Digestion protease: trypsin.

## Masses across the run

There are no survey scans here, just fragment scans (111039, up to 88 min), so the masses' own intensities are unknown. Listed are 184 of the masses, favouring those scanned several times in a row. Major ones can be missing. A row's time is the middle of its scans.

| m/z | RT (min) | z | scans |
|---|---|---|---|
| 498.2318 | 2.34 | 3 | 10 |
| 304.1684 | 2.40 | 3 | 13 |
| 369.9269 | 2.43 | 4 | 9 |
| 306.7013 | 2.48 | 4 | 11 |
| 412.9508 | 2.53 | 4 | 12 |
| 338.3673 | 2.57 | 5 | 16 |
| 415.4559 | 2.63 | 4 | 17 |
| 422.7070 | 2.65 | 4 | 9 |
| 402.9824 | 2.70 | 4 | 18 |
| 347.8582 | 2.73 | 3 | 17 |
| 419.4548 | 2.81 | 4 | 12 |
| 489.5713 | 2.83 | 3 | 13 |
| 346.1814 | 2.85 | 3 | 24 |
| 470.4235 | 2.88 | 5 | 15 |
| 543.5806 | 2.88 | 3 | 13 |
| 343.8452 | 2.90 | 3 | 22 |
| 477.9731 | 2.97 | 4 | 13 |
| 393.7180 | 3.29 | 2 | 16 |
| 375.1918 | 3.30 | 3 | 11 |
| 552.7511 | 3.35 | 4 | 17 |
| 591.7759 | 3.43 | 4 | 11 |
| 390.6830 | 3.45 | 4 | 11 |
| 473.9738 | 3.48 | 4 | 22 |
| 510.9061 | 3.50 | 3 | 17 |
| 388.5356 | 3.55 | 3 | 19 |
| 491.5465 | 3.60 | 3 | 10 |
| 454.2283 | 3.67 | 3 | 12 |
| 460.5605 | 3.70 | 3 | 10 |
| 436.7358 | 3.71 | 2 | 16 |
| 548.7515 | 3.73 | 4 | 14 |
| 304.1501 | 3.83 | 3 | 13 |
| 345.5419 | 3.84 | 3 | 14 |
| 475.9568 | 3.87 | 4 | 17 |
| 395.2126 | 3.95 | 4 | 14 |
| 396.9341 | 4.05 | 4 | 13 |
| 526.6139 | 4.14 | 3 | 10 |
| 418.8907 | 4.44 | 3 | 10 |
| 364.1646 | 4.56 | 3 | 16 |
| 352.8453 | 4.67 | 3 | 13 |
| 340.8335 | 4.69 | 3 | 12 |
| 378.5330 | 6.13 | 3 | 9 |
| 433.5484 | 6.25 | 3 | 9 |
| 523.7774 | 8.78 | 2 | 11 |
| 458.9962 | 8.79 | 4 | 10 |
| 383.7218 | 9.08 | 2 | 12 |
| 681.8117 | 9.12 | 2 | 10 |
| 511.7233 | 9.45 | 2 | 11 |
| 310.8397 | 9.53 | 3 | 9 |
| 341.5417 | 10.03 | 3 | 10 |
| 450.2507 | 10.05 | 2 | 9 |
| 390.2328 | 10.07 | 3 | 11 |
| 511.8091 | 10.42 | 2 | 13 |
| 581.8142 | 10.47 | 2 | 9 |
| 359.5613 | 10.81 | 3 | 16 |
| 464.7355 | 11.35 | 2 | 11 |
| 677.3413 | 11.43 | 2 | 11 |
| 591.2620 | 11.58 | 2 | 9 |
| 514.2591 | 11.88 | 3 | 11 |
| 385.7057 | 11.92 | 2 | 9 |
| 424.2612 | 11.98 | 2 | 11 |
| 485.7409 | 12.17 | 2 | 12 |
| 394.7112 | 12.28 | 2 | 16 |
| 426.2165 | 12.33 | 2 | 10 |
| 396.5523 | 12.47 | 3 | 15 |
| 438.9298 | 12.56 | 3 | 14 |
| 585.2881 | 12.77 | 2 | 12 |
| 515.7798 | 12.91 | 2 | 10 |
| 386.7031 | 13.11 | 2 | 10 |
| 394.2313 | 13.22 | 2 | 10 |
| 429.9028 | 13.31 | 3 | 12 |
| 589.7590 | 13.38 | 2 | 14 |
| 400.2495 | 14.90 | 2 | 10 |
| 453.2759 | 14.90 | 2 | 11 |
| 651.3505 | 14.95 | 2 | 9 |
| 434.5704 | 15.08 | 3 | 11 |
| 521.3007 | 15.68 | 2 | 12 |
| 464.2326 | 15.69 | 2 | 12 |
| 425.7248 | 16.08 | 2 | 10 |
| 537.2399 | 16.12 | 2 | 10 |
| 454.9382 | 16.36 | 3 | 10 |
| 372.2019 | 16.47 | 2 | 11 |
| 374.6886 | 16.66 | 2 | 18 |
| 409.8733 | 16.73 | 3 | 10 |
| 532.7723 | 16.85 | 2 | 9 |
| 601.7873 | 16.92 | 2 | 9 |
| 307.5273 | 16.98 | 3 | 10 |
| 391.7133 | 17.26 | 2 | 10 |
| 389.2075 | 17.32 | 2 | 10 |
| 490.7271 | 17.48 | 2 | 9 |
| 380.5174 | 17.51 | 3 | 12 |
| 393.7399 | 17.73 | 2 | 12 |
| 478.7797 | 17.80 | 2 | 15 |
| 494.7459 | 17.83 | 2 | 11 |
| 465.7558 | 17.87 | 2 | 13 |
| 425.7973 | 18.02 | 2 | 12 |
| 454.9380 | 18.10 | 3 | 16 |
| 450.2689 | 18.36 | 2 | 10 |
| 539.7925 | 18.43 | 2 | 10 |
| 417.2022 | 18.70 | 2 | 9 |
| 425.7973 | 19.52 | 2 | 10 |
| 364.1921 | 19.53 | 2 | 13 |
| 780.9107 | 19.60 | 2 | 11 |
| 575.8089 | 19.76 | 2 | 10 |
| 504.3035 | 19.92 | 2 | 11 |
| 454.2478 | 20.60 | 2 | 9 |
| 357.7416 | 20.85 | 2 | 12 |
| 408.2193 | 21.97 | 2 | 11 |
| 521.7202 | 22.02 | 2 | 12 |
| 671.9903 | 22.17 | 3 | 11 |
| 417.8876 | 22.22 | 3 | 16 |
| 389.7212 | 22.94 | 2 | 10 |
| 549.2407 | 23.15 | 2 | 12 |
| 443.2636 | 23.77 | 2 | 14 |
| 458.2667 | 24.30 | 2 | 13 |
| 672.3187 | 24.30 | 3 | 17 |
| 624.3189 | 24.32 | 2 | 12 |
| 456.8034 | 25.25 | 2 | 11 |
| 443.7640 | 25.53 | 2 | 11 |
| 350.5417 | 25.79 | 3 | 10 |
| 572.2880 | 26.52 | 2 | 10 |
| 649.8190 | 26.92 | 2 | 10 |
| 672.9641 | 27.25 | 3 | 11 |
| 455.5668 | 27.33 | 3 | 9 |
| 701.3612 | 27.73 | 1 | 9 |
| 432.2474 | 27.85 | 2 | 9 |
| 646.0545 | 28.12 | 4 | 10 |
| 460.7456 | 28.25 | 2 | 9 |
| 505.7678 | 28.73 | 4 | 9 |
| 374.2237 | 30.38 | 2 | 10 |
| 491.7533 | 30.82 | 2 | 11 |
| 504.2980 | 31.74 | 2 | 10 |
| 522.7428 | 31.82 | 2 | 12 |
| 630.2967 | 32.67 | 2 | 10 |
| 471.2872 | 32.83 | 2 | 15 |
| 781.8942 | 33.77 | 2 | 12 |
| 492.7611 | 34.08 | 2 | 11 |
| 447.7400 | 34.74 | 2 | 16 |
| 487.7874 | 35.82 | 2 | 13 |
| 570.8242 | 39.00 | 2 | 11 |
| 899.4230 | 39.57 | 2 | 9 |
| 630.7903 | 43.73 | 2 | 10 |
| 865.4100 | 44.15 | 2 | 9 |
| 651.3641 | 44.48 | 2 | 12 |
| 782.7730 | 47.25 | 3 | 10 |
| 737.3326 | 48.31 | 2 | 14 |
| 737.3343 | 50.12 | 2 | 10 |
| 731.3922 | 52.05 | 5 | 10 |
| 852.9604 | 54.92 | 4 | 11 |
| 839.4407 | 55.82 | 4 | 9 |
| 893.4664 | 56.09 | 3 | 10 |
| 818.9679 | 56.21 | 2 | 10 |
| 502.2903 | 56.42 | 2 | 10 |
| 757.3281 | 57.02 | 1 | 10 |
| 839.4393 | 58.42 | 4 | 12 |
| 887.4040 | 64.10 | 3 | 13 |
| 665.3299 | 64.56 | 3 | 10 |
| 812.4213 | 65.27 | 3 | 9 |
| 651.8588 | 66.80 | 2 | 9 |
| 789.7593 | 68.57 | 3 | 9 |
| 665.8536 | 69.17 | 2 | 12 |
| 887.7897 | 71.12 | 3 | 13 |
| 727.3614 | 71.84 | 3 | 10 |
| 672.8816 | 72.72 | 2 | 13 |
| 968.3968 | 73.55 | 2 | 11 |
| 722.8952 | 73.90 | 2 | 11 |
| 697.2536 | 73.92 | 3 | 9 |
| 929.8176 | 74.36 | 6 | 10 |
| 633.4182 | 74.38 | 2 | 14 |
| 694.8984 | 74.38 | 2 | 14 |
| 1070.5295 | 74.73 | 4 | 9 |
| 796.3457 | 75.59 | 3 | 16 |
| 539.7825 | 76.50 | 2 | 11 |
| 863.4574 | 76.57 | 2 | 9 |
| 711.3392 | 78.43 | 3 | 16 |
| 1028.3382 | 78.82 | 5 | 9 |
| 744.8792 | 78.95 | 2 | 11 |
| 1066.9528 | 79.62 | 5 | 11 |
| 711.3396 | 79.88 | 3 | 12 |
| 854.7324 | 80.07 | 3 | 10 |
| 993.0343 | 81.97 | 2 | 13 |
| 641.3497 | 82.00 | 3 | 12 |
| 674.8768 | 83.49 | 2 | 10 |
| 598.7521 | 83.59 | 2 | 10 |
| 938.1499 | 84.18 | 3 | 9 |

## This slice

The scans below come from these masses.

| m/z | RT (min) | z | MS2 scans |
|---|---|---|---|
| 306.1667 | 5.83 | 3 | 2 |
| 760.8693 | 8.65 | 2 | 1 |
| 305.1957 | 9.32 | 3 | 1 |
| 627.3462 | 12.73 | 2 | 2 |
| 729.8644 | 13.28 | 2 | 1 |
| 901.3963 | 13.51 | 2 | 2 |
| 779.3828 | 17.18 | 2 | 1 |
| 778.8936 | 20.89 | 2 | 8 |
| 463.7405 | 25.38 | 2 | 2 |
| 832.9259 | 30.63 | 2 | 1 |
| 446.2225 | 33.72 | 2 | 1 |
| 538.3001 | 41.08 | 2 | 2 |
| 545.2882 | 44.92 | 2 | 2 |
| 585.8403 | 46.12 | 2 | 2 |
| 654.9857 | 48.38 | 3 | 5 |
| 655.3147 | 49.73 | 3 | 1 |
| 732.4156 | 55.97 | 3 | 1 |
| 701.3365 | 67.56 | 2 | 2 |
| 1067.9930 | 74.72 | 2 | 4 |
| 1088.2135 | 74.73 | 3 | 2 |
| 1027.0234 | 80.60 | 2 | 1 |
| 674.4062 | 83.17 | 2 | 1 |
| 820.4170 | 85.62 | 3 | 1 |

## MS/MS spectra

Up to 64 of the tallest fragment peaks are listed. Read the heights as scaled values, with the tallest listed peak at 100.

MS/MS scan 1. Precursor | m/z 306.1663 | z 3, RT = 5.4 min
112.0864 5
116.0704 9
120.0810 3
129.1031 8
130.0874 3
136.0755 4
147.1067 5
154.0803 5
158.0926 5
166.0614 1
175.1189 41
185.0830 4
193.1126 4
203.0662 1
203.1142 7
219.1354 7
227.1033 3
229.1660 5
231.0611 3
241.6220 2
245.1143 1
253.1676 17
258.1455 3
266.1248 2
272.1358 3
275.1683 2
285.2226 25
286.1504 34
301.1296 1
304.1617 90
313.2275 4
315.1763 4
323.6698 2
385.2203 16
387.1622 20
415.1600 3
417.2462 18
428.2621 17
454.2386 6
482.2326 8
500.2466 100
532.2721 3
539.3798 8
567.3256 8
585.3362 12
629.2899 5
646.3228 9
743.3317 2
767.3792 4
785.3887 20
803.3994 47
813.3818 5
Best hit: unidentified

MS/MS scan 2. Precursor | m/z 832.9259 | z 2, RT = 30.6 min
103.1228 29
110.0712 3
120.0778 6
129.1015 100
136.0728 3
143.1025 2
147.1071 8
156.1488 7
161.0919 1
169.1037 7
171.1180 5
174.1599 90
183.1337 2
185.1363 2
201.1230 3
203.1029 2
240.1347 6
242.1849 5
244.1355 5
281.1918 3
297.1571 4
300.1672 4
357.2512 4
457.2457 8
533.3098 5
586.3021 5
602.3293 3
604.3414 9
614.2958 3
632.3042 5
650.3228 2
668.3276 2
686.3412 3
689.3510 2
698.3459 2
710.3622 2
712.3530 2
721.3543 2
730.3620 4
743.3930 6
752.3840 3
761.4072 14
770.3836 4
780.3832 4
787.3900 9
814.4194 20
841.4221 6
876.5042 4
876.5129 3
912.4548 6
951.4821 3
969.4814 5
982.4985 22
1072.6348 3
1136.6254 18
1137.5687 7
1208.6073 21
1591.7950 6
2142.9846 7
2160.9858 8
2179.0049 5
Best hit: EVLSGFHAAGPAAPAAGAA
Match confidence: 90%
Other possibilities: none
Peak identities: 161.0919 [y(2) +AA] | 457.2457 [y(6)] | 770.3836 [b(7)] | 841.4221 [b(8) +A] | 912.4548 [b(9) +A] | 969.4814 [b(10) +G] | 1137.5687 [b(12) +PA] | 1208.6073 [b(13) +A] | 201.1230 [a(2)] | 110.0712 [imm. H]

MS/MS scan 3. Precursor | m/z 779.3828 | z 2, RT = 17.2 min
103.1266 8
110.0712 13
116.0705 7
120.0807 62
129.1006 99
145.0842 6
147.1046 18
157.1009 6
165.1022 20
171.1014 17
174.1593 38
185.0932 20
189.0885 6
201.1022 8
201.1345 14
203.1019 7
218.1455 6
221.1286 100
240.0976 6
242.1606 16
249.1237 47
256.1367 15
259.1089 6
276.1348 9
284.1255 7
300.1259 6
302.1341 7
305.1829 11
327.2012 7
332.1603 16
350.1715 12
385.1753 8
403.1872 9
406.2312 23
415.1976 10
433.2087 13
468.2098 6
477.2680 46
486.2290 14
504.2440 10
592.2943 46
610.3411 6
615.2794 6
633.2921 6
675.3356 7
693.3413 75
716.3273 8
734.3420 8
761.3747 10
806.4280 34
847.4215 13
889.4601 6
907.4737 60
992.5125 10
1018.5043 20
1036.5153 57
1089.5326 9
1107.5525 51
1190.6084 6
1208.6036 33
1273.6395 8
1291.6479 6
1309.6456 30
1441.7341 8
Best hit: TFTTAETITN(deam)ATSAK
Match confidence: 99%
Other possibilities: none
Peak identities: 305.1829 [y(3) +SAK] | 406.2312 [y(4) +T] | 477.2680 [y(5) +A] | 592.2943 [y(6) +N(deam)] | 693.3413 [y(7) +T] | 806.4280 [y(8) +I] | 907.4737 [y(9) +T] | 1036.5153 [y(10) +E] | 1107.5525 [y(11) +A] | 1208.6036 [y(12) +T] | 1309.6456 [y(13) +T] | 249.1237 [b(2) +TF] | 350.1715 [b(3) +T] | 675.3356 [y(7)-H2O] | 889.4601 [y(9)-H2O] | 1018.5043 [y(10)-H2O] | 1291.6479 [y(13)-H2O] | 332.1603 [b(3)-H2O] | 433.2087 [b(4)-H2O] | 504.2440 [b(5)-H2O] | 633.2921 [b(6)-H2O] | 734.3420 [b(7)-H2O] | 847.4215 [b(8)-H2O] | 221.1286 [a(2)] | 185.0932 [int TT-H2O] | 189.0885 [int TS] | 203.1019 [int TT] | 284.1255 [int TAE-H2O] | 302.1341 [int TAE] | 120.0807 [imm. F]

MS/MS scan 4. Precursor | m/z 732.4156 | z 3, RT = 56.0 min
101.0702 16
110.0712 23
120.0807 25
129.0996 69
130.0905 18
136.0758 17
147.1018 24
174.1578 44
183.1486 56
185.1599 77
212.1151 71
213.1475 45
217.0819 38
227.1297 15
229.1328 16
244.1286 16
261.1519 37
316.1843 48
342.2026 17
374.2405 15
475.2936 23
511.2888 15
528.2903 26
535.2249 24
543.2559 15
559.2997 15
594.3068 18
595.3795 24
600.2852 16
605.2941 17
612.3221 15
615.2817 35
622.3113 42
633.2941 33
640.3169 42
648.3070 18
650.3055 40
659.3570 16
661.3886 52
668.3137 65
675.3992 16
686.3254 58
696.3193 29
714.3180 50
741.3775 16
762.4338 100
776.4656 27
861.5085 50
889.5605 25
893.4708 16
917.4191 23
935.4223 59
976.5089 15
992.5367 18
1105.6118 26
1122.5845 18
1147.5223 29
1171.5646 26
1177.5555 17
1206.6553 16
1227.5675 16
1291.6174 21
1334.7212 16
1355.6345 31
Best hit: IVEILHALTDTQVSSITINK
Match confidence: 99%
Other possibilities: none
Peak identities: 261.1519 [y(2) +NK] | 374.2405 [y(3) +I] | 475.2936 [y(4) +T] | 675.3992 [y(6) +SI] | 762.4338 [y(7) +S] | 861.5085 [y(8) +V] | 342.2026 [b(3) +IVE] | 776.4656 [b(7)] | 889.5605 [b(8) +L] | 1105.6118 [b(10) +TD] | 1206.6553 [b(11) +T] | 1334.7212 [b(12) +Q] | 244.1286 [y(2)-NH3] | 594.3068 [y(11)-H2O++] | 659.3570 [b(12)-NH3++] | 101.0702 [imm. Q] | 110.0712 [imm. H]

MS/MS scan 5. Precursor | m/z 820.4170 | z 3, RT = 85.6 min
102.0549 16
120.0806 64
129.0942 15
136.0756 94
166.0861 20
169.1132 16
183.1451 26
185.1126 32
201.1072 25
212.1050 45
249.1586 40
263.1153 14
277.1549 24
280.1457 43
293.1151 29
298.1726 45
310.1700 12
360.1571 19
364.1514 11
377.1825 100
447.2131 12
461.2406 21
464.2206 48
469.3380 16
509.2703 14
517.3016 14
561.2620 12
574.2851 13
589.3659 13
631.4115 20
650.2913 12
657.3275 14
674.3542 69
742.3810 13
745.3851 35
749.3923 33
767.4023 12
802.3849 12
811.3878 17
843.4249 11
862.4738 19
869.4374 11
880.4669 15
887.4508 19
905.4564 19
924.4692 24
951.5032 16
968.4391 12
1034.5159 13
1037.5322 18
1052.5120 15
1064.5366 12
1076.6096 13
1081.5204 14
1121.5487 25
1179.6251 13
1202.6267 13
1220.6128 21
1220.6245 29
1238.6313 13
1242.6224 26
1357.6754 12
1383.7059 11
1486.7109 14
Best hit: LYTTPETVFSVYEALAPISPNF
Match confidence: 90%
Other possibilities: none
Peak identities: 166.0861 [y(1) +F] | 377.1825 [y(3) +PN] | 464.2206 [y(4) +S] | 674.3542 [y(6) +PI] | 745.3851 [y(7) +A] | 277.1549 [b(2) +LY] | 905.4564 [b(8)] | 1052.5120 [b(9) +F] | 1238.6313 [b(11) +SV] | 360.1571 [y(3)-NH3] | 657.3275 [y(6)-NH3] | 461.2406 [b(4)-H2O] | 887.4508 [b(8)-H2O] | 1034.5159 [b(9)-H2O] | 1121.5487 [b(10)-H2O] | 1220.6245 [b(11)-H2O] | 1383.7059 [b(12)-H2O] | 249.1586 [a(2)] | 212.1050 [int PN] | 293.1151 [int YE] | 364.1514 [int YEA] | 509.2703 [int PISPN] | 574.2851 [int PETVF] | 102.0549 [imm. E] | 120.0806 [imm. F] | 136.0756 [imm. Y]

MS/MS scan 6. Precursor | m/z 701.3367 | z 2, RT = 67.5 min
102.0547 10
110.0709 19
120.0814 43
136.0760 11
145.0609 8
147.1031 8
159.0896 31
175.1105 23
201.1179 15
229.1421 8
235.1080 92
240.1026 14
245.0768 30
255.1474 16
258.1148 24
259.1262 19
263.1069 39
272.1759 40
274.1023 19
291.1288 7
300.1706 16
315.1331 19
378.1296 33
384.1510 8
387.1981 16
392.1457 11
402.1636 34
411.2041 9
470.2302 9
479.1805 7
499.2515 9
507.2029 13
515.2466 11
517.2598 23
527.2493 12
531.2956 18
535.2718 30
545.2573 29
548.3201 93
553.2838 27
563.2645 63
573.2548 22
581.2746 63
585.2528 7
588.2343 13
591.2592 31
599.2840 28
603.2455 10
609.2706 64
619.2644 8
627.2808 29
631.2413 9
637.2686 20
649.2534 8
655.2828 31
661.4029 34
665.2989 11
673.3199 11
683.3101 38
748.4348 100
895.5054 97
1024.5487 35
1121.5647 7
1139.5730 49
Best hit: DFDEFSLPYLR
Match confidence: 99%
Other possibilities: none
Peak identities: 548.3201 [y(4)] | 661.4029 [y(5) +L] | 748.4348 [y(6) +S] | 895.5054 [y(7) +F] | 1024.5487 [y(8) +E] | 1139.5730 [y(9) +D] | 378.1296 [b(3) +DFD] | 531.2956 [y(4)-NH3] | 1121.5647 [y(9)-H2O] | 235.1080 [a(2)] | 392.1457 [int FDE] | 479.1805 [int DEFS] | 102.0547 [imm. E] | 120.0814 [imm. F] | 136.0760 [imm. Y]

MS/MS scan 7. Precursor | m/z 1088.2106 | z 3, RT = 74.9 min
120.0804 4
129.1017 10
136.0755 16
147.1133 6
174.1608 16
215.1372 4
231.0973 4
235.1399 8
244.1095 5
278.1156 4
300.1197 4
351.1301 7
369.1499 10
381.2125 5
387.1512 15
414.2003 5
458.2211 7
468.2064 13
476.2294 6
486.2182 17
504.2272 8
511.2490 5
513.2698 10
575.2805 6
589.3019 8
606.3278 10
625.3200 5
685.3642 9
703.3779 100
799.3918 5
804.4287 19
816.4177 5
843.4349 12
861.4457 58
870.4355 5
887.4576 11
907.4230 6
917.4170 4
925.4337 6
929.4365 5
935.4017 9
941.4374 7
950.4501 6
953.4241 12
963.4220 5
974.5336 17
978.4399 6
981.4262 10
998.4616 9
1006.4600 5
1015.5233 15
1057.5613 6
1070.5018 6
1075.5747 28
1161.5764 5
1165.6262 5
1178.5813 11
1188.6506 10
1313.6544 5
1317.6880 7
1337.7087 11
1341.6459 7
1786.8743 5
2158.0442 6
Best hit: ESTSVPLTNYLNAQYYTEITLGTPPQSFK
Match confidence: 90%
Other possibilities: none
Peak identities: 147.1133 [y(1) +K] | 381.2125 [y(3) +SF] | 606.3278 [y(5) +PQ] | 703.3779 [y(6) +P] | 804.4287 [y(7) +T] | 861.4457 [y(8) +G] | 974.5336 [y(9) +L] | 1075.5747 [y(10) +T] | 1188.6506 [y(11) +I] | 1317.6880 [y(12) +E] | 504.2272 [b(5)] | 129.1017 [y(1)-H2O] | 589.3019 [y(5)-NH3] | 685.3642 [y(6)-H2O] | 843.4349 [y(8)-H2O] | 1057.5613 [y(10)-H2O] | 300.1197 [b(3)-H2O] | 387.1512 [b(4)-H2O] | 486.2182 [b(5)-H2O] | 215.1372 [int LT] | 231.0973 [int TE] | 278.1156 [int NY] | 120.0804 [imm. F] | 136.0755 [imm. Y]

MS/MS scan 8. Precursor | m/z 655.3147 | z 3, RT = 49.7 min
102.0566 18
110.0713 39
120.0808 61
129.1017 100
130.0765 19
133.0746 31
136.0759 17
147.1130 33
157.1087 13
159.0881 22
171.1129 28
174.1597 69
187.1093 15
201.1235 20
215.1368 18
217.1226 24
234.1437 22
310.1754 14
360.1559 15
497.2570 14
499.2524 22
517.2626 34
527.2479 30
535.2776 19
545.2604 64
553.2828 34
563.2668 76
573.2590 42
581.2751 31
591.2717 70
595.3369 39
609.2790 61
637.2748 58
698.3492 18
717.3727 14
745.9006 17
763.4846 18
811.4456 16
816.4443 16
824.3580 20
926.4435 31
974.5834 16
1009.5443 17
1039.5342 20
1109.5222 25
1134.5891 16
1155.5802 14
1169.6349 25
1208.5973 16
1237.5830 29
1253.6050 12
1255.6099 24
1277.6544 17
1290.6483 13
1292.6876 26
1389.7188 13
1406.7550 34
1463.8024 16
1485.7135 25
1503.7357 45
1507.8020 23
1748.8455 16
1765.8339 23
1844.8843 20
Best hit: TPFDPEHTIESTFQ(deam)VSK
Match confidence: 90%
Other possibilities: none
Peak identities: 147.1130 [y(1) +K] | 234.1437 [y(2) +S] | 926.4435 [y(8)] | 1039.5342 [y(9) +I] | 1277.6544 [y(11) +HT] | 1503.7357 [y(13) +PE] | 1765.8339 [y(15) +FD] | 824.3580 [b(7)] | 129.1017 [y(1)-H2O] | 1485.7135 [y(13)-H2O] | 1844.8843 [y(16)-H2O] | 171.1129 [a(2)] | 360.1559 [int PFD] | 102.0566 [imm. E] | 110.0713 [imm. H] | 120.0808 [imm. F]

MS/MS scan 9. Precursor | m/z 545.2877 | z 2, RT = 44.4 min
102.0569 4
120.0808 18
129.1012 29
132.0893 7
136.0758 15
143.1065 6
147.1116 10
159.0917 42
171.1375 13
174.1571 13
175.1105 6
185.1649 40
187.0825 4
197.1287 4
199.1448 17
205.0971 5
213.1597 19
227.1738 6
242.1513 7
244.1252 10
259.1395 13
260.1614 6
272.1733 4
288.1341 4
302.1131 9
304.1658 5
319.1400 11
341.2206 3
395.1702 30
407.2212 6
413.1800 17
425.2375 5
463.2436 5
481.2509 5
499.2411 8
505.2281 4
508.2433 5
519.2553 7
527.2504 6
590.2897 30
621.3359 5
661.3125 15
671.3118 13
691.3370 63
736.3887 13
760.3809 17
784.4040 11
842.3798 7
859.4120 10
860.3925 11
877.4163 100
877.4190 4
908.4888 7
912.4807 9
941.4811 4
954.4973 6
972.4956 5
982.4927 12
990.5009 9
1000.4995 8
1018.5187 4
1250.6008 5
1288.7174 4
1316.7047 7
Best hit: VLWTANTER
Match confidence: 99%
Other possibilities: none
Peak identities: 519.2553 [y(4)] | 590.2897 [y(5) +A] | 691.3370 [y(6) +T] | 877.4163 [y(7) +W] | 990.5009 [y(8) +L] | 213.1597 [b(2) +VL] | 859.4120 [y(7)-H2O] | 860.3925 [y(7)-NH3] | 972.4956 [y(8)-H2O] | 185.1649 [a(2)] | 288.1341 [int WT] | 159.0917 [imm. W]

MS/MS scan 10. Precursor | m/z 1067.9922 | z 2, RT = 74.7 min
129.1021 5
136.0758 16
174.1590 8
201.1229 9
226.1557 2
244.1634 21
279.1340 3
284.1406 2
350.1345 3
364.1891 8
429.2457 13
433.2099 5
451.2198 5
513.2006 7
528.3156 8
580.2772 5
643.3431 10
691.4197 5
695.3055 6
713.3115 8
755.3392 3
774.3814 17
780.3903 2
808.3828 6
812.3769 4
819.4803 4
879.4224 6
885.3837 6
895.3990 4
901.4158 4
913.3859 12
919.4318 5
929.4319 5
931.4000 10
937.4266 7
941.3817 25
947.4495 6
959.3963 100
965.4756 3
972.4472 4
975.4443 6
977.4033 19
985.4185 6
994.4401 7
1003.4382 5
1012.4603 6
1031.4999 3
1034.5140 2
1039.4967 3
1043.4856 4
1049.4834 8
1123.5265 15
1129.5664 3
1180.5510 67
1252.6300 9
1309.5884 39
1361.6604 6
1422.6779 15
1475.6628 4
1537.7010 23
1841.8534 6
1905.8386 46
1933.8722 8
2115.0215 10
Best hit: SLYSFDLEGYWMDVGQPK
Match confidence: 99%
Other possibilities: none
Peak identities: 244.1634 [y(2) +PK] | 429.2457 [y(4) +GQ] | 528.3156 [y(5) +V] | 643.3431 [y(6) +D] | 774.3814 [y(7) +M] | 1123.5265 [y(9) +YW] | 1180.5510 [y(10) +G] | 1309.5884 [y(11) +E] | 1422.6779 [y(12) +L] | 1537.7010 [y(13) +D] | 201.1229 [b(2) +SL] | 364.1891 [b(3) +Y] | 451.2198 [b(4) +S] | 713.3115 [b(6) +FD] | 1012.4603 [b(9) +LEG] | 129.1021 [y(1)-H2O] | 226.1557 [y(2)-H2O] | 433.2099 [b(4)-H2O] | 580.2772 [b(5)-H2O] | 695.3055 [b(6)-H2O] | 808.3828 [b(7)-H2O] | 937.4266 [b(8)-H2O] | 994.4401 [b(9)-H2O] | 350.1345 [int SFD] | 513.2006 [int YSFD] | 136.0758 [imm. Y]

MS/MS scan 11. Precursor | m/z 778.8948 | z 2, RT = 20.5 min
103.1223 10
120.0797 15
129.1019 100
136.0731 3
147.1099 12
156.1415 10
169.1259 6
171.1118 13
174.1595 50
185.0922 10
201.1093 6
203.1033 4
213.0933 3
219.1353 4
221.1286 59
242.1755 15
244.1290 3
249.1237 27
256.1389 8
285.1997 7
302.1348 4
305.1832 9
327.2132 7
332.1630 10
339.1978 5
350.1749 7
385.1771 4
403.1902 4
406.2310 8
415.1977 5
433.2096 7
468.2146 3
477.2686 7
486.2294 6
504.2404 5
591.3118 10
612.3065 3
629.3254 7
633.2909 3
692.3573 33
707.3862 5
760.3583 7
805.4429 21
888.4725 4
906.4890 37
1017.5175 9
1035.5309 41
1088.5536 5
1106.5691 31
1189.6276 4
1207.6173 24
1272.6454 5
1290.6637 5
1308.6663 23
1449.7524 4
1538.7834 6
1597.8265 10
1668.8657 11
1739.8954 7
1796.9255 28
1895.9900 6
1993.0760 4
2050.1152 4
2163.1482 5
Against scan 3, this peptide measures about 0.98 Da lighter. Shared peaks include that scan's b(2), b(3), y(3), y(4) and y(5). Shifted by that mass: that scan's y(6) to 591.3118, y(7) to 692.3573, y(8) to 805.4429, y(9) to 906.4890, y(10) to 1035.5309.
Best hit: TFTTAETITNATSAK
Match confidence: 99%
Other possibilities: none
Peak identities: 305.1832 [y(3) +SAK] | 406.2310 [y(4) +T] | 477.2686 [y(5) +A] | 591.3118 [y(6) +N] | 692.3573 [y(7) +T] | 805.4429 [y(8) +I] | 906.4890 [y(9) +T] | 1035.5309 [y(10) +E] | 1106.5691 [y(11) +A] | 1207.6173 [y(12) +T] | 1308.6663 [y(13) +T] | 249.1237 [b(2) +TF] | 350.1749 [b(3) +T] | 129.1019 [y(1)-H2O] | 888.4725 [y(9)-H2O] | 1017.5175 [y(10)-H2O] | 1088.5536 [y(11)-H2O] | 1290.6637 [y(13)-H2O] | 332.1630 [b(3)-H2O] | 433.2096 [b(4)-H2O] | 504.2404 [b(5)-H2O] | 633.2909 [b(6)-H2O] | 221.1286 [a(2)] | 185.0922 [int TT-H2O] | 203.1033 [int TT] | 302.1348 [int TAE] | 120.0797 [imm. F]

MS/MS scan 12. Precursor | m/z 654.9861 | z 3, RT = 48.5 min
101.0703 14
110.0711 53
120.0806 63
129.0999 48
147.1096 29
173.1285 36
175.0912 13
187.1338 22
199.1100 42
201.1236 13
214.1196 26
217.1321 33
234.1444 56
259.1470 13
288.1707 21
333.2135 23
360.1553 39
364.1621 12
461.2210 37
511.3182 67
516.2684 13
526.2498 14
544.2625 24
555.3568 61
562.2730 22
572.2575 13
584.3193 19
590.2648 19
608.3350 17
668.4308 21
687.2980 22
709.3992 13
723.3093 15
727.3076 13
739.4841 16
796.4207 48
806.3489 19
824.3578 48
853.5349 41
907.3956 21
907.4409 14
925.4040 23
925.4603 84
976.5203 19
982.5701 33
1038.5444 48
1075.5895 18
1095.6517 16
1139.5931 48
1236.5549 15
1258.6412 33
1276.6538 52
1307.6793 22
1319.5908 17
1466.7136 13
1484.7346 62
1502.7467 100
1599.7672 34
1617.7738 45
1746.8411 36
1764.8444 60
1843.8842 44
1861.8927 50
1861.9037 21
Against scan 8, this peptide measures about 0.99 Da lighter. Recurring here: scan 8's b(7) and y(2). Moved by the same mass: scan 8's y(8) to 925.4603, y(9) to 1038.5444, y(11) to 1276.6538, y(13) to 1502.7467, y(15) to 1764.8444.
Best hit: TPFDPEHTIESTFQVSK
Match confidence: 99%
Other possibilities: none
Peak identities: 234.1444 [y(2) +SK] | 333.2135 [y(3) +V] | 608.3350 [y(5) +FQ] | 796.4207 [y(7) +ST] | 925.4603 [y(8) +E] | 1038.5444 [y(9) +I] | 1139.5931 [y(10) +T] | 1276.6538 [y(11) +H] | 1502.7467 [y(13) +PE] | 1617.7738 [y(14) +D] | 1764.8444 [y(15) +F] | 1861.8927 [y(16) +P] | 199.1100 [b(2) +TP] | 687.2980 [b(6)] | 824.3578 [b(7) +H] | 925.4040 [b(8) +T] | 1258.6412 [y(11)-H2O] | 1484.7346 [y(13)-H2O] | 1599.7672 [y(14)-H2O] | 1746.8411 [y(15)-H2O] | 1843.8842 [y(16)-H2O] | 806.3489 [b(7)-H2O] | 907.3956 [b(8)-H2O] | 1236.5549 [b(11)-H2O] | 360.1553 [int PFD] | 364.1621 [int PEH] | 723.3093 [int PFDPEH] | 101.0703 [imm. Q] | 110.0711 [imm. H] | 120.0806 [imm. F]

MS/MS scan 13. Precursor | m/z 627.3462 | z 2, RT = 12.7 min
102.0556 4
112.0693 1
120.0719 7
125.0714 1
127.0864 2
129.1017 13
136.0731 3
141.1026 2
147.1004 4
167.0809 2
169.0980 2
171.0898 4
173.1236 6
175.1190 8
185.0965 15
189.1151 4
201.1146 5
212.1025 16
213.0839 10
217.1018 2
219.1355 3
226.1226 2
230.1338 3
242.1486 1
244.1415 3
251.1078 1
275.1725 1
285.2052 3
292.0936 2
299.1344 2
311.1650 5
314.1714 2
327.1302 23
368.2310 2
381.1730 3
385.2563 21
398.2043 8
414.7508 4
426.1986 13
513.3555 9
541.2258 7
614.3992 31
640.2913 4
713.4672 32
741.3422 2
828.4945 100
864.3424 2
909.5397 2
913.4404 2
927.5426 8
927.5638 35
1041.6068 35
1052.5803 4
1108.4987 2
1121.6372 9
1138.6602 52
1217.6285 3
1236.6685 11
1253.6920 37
Best hit: DPNVDVTKPLR
Match confidence: 99%
Other possibilities: none
Peak identities: 175.1190 [y(1) +R] | 385.2563 [y(3) +PL] | 513.3555 [y(4) +K] | 614.3992 [y(5) +T] | 713.4672 [y(6) +V] | 828.4945 [y(7) +D] | 414.7508 [y(7)++] | 927.5638 [y(8) +V] | 1041.6068 [y(9) +N] | 1138.6602 [y(10) +P] | 327.1302 [b(3) +DPN] | 426.1986 [b(4) +V] | 541.2258 [b(5) +D] | 640.2913 [b(6) +V] | 741.3422 [b(7) +T] | 368.2310 [y(3)-NH3] | 1121.6372 [y(10)-NH3] | 299.1344 [a(3)] | 398.2043 [a(4)] | 1253.6920 [precursor] | 212.1025 [int PN] | 314.1714 [int VDV]

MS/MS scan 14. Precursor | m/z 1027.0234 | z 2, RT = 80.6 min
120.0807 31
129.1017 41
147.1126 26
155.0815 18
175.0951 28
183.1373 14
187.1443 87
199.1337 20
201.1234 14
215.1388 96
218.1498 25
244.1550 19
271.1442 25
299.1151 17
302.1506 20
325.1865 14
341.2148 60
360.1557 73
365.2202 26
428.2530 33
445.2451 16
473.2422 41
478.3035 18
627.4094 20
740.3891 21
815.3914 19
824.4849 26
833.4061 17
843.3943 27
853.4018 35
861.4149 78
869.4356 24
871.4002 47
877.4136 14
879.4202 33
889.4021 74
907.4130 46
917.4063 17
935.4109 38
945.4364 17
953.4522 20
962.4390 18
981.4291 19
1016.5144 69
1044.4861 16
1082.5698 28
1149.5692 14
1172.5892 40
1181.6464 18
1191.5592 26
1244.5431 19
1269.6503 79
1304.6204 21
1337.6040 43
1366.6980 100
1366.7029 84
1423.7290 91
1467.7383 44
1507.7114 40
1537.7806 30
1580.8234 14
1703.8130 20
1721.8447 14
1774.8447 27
Best hit: PFDLLGNDVEEPTVVSPPK
Match confidence: 99%
Other possibilities: none
Peak identities: 147.1126 [y(1) +K] | 341.2148 [y(3) +PP] | 428.2530 [y(4) +S] | 824.4849 [y(8)] | 1082.5698 [y(10) +EE] | 1181.6464 [y(11) +V] | 1467.7383 [y(14) +GND] | 1580.8234 [y(15) +L] | 360.1557 [b(3) +PFD] | 473.2422 [b(4) +L] | 129.1017 [y(1)-H2O] | 445.2451 [a(4)] | 120.0807 [imm. F]

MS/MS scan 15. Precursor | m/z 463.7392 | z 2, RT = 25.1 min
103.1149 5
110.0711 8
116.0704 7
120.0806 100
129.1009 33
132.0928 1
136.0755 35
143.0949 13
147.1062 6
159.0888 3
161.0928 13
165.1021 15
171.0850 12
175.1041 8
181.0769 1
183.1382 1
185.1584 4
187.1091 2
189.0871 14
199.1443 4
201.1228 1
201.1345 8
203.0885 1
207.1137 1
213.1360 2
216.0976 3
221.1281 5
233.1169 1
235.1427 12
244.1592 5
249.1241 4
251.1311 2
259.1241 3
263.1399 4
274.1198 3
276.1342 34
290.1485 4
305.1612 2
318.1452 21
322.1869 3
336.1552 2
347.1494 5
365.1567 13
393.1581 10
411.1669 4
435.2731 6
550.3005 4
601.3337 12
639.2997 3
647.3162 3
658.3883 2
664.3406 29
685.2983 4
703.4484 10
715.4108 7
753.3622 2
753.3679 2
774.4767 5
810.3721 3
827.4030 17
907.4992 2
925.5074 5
Best hit: VYNDIFR
Match confidence: 99%
Other possibilities: none
Peak identities: 322.1869 [y(2) +FR] | 435.2731 [y(3) +I] | 550.3005 [y(4) +D] | 664.3406 [y(5) +N] | 827.4030 [y(6) +Y] | 263.1399 [b(2) +VY] | 305.1612 [y(2)-NH3] | 647.3162 [y(5)-NH3] | 810.3721 [y(6)-NH3] | 235.1427 [a(2)] | 120.0806 [imm. F] | 136.0755 [imm. Y]

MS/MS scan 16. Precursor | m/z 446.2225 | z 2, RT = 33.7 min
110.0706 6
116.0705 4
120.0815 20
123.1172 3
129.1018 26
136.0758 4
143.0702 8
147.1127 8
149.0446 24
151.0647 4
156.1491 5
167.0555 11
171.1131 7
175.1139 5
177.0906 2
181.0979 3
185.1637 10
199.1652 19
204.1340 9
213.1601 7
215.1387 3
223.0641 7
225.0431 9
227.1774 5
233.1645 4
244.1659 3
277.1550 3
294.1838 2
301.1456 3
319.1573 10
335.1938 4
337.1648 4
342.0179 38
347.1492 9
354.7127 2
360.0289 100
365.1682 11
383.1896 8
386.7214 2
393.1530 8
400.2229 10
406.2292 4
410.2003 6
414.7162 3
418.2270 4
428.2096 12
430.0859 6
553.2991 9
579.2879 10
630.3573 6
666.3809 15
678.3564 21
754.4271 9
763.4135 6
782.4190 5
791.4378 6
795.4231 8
Best hit: unassigned

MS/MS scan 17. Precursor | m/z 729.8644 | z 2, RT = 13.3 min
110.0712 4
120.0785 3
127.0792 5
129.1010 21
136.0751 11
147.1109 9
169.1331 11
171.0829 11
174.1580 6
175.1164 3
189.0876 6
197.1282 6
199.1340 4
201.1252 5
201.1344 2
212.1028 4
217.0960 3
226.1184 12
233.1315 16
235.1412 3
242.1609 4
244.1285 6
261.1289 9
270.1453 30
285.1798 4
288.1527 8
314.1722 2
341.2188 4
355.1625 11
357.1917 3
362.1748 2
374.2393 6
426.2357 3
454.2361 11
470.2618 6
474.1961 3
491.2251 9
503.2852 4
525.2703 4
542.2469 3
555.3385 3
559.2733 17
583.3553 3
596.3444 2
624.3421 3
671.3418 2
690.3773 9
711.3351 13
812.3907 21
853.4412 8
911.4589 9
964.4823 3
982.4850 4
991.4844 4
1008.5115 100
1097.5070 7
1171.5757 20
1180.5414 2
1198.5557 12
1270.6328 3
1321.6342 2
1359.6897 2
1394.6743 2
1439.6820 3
Best hit: STVYPVTGQTYSR
Match confidence: 99%
Other possibilities: none
Peak identities: 175.1164 [y(1) +R] | 711.3351 [y(6)] | 812.3907 [y(7) +T] | 911.4589 [y(8) +V] | 1008.5115 [y(9) +P] | 1171.5757 [y(10) +Y] | 1270.6328 [y(11) +V] | 189.0876 [b(2) +ST] | 288.1527 [b(3) +V] | 991.4844 [y(9)-NH3] | 270.1453 [b(3)-H2O] | 1180.5414 [b(11)-NH3] | 169.1331 [int PV-CO] | 197.1282 [int PV] | 201.1252 [int TV] | 136.0751 [imm. Y]

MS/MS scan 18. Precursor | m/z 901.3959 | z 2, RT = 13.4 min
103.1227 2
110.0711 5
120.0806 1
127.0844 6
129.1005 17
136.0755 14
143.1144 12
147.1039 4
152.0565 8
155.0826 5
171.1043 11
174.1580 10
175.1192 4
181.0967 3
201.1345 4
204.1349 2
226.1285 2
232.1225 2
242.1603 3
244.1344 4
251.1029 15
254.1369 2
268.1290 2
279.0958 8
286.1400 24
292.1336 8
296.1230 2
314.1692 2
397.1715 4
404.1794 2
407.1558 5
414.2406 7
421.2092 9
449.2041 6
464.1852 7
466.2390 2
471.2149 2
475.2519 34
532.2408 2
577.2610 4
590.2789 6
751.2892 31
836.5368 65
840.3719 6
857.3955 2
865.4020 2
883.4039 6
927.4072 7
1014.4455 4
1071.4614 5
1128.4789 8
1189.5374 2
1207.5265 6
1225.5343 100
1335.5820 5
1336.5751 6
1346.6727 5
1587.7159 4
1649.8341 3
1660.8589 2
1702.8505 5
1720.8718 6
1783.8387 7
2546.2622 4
Best hit: GIDYQPGGSSSYDPSSGK
Match confidence: 99%
Other possibilities: none
Peak identities: 204.1349 [y(2) +GK] | 475.2519 [y(5) +PSS] | 590.2789 [y(6) +D] | 840.3719 [y(8) +SY] | 927.4072 [y(9) +S] | 1014.4455 [y(10) +S] | 1071.4614 [y(11) +G] | 1128.4789 [y(12) +G] | 1225.5343 [y(13) +P] | 286.1400 [b(3) +GID] | 449.2041 [b(4) +Y] | 577.2610 [b(5) +Q] | 1207.5265 [y(13)-H2O] | 1335.5820 [y(14)-H2O] | 1336.5751 [y(14)-NH3] | 268.1290 [b(3)-H2O] | 421.2092 [a(4)] | 155.0826 [int PG] | 251.1029 [int SY] | 279.0958 [int DY] | 407.1558 [int DYQ] | 136.0755 [imm. Y]

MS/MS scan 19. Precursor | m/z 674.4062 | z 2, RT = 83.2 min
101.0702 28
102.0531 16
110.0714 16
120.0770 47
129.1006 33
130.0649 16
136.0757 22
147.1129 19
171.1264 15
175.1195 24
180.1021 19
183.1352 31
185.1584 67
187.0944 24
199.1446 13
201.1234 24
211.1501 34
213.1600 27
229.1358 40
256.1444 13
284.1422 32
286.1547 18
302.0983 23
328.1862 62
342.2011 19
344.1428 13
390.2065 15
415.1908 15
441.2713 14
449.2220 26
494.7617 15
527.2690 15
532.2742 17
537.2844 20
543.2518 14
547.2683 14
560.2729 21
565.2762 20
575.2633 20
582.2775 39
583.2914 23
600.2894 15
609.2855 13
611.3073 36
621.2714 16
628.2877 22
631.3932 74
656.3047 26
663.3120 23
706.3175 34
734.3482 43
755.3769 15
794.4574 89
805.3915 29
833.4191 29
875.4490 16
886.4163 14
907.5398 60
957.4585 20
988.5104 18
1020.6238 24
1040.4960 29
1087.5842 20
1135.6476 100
Best hit: IVDLLYPLFVR
Match confidence: 99%
Other possibilities: none
Peak identities: 175.1195 [y(1) +R] | 631.3932 [y(5)] | 794.4574 [y(6) +Y] | 907.5398 [y(7) +L] | 1020.6238 [y(8) +L] | 1135.6476 [y(9) +D] | 213.1600 [b(2) +IV] | 328.1862 [b(3) +D] | 441.2713 [b(4) +L] | 342.2011 [int DLL] | 136.0757 [imm. Y]

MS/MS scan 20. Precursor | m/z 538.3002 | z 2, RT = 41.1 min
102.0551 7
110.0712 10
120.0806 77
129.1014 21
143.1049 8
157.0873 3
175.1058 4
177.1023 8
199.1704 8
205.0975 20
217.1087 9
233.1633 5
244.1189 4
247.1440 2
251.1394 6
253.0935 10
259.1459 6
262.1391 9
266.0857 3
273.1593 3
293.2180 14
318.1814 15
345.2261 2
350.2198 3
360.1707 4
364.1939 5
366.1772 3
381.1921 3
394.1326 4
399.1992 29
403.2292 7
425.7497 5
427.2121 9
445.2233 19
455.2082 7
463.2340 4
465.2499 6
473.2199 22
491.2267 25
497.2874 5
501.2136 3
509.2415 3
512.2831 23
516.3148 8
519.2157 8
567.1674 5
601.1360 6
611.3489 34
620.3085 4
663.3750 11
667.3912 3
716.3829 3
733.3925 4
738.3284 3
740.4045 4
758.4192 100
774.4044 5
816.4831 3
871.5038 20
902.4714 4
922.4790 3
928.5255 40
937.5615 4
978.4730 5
Best hit: FGIFVLHDK
Match confidence: 99%
Other possibilities: none
Peak identities: 262.1391 [y(2) +DK] | 399.1992 [y(3) +H] | 512.2831 [y(4) +L] | 611.3489 [y(5) +V] | 758.4192 [y(6) +F] | 871.5038 [y(7) +I] | 928.5255 [y(8) +G] | 205.0975 [b(2) +FG] | 318.1814 [b(3) +I] | 465.2499 [b(4) +F] | 129.1014 [y(1)-H2O] | 381.1921 [y(3)-H2O] | 740.4045 [y(6)-H2O] | 177.1023 [a(2)] | 247.1440 [int FV] | 253.0935 [int HD] | 350.2198 [int VLH] | 366.1772 [int LHD] | 497.2874 [int FVLH] | 110.0712 [imm. H] | 120.0806 [imm. F]

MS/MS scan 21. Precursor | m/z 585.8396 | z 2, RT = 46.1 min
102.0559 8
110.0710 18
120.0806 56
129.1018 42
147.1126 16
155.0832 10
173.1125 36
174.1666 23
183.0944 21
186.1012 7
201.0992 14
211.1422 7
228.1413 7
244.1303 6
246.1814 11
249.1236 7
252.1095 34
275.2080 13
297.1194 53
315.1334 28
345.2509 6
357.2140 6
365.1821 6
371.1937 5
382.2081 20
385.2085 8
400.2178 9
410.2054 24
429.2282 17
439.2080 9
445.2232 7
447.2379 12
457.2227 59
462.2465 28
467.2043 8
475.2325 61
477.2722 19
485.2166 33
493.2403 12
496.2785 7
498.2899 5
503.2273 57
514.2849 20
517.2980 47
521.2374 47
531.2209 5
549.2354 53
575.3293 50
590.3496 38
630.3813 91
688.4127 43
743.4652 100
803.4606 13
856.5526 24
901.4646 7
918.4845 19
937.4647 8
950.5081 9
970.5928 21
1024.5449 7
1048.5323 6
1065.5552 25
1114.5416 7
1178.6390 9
Best hit: EANLLLGDVVK
Match confidence: 99%
Other possibilities: none
Peak identities: 147.1126 [y(1) +K] | 246.1814 [y(2) +V] | 345.2509 [y(3) +V] | 517.2980 [y(5) +GD] | 630.3813 [y(6) +L] | 743.4652 [y(7) +L] | 856.5526 [y(8) +L] | 970.5928 [y(9) +N] | 315.1334 [b(3) +EAN] | 129.1018 [y(1)-H2O] | 297.1194 [b(3)-H2O] | 410.2054 [b(4)-H2O] | 102.0559 [a(1)] | 371.1937 [int GDVV] | 385.2085 [int LGDV]

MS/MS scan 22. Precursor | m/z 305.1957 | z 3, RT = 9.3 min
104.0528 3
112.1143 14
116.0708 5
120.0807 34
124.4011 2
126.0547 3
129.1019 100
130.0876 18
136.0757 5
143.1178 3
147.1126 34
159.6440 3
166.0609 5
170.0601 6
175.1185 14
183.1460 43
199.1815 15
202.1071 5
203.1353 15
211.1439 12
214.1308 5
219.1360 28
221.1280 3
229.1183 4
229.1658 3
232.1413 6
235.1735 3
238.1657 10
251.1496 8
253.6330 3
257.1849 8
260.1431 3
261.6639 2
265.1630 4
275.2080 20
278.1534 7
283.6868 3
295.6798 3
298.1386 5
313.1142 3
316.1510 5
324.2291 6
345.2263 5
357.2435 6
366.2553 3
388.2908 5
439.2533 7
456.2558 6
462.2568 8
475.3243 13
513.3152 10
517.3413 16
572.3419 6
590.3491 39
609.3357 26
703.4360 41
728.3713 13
Best hit: PILDSIKK
Match confidence: 98%
Other possibilities: none
Peak identities: 147.1126 [y(1) +K] | 275.2080 [y(2) +K] | 388.2908 [y(3) +I] | 475.3243 [y(4) +S] | 238.1657 [y(4)++] | 590.3491 [y(5) +D] | 295.6798 [y(5)++] | 703.4360 [y(6) +L] | 211.1439 [b(2) +PI] | 324.2291 [b(3) +L] | 439.2533 [b(4) +D] | 129.1019 [y(1)-H2O] | 130.0876 [y(1)-NH3] | 572.3419 [y(5)-H2O] | 183.1460 [a(2)] | 298.1386 [int LDS-H2O] | 316.1510 [int LDS]

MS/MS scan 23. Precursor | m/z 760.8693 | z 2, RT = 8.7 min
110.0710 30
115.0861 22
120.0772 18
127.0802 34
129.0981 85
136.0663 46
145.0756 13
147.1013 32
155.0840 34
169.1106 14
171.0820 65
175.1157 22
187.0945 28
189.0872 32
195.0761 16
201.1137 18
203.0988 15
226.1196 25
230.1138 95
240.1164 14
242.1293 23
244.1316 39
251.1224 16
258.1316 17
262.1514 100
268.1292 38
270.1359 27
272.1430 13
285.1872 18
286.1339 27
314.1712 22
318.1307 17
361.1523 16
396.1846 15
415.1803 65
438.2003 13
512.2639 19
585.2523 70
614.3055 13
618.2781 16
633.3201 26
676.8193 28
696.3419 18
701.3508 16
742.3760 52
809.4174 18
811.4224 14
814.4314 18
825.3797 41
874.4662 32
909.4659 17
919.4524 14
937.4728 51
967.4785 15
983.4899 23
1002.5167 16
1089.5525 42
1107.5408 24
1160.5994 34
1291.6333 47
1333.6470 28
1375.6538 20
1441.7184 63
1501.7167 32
Best hit: TQMASQLQSAEAQK
Match confidence: 85%
Other possibilities: other - 15%
Peak identities: 633.3201 [y(6)] | 874.4662 [y(8) +LQ] | 1002.5167 [y(9) +Q] | 1089.5525 [y(10) +S] | 1160.5994 [y(11) +A] | 1291.6333 [y(12) +M] | 230.1138 [b(2) +TQ] | 361.1523 [b(3) +M] | 701.3508 [y(13)-H2O++]

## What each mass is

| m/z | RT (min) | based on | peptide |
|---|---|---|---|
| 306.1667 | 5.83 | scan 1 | unlabelled |
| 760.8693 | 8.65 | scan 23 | TQMASQLQSAEAQK |
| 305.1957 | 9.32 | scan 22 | PILDSIKK |
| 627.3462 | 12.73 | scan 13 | DPNVDVTKPLR |
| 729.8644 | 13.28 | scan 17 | STVYPVTGQTYSR |
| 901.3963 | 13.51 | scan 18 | GIDYQPGGSSSYDPSSGK |
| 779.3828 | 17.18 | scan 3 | TFTTAETITN(deam)ATSAK |
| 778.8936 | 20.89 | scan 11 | TFTTAETITNATSAK |
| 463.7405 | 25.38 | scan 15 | VYNDIFR |
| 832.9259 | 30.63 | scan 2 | EVLSGFHAAGPAAPAAGAA |
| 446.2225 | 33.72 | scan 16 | unlabelled |
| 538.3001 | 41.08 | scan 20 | FGIFVLHDK |
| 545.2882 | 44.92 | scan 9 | VLWTANTER |
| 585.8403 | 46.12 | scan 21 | EANLLLGDVVK |
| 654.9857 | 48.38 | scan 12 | TPFDPEHTIESTFQVSK |
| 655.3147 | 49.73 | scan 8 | TPFDPEHTIESTFQ(deam)VSK |
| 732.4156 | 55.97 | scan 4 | IVEILHALTDTQVSSITINK |
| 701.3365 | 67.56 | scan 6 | DFDEFSLPYLR |
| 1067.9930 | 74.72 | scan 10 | SLYSFDLEGYWMDVGQPK |
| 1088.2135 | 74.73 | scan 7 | ESTSVPLTNYLNAQYYTEITLGTPPQSFK |
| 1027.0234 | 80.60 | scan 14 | PFDLLGNDVEEPTVVSPPK |
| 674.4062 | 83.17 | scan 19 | IVDLLYPLFVR |
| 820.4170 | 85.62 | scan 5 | LYTTPETVFSVYEALAPISPNF |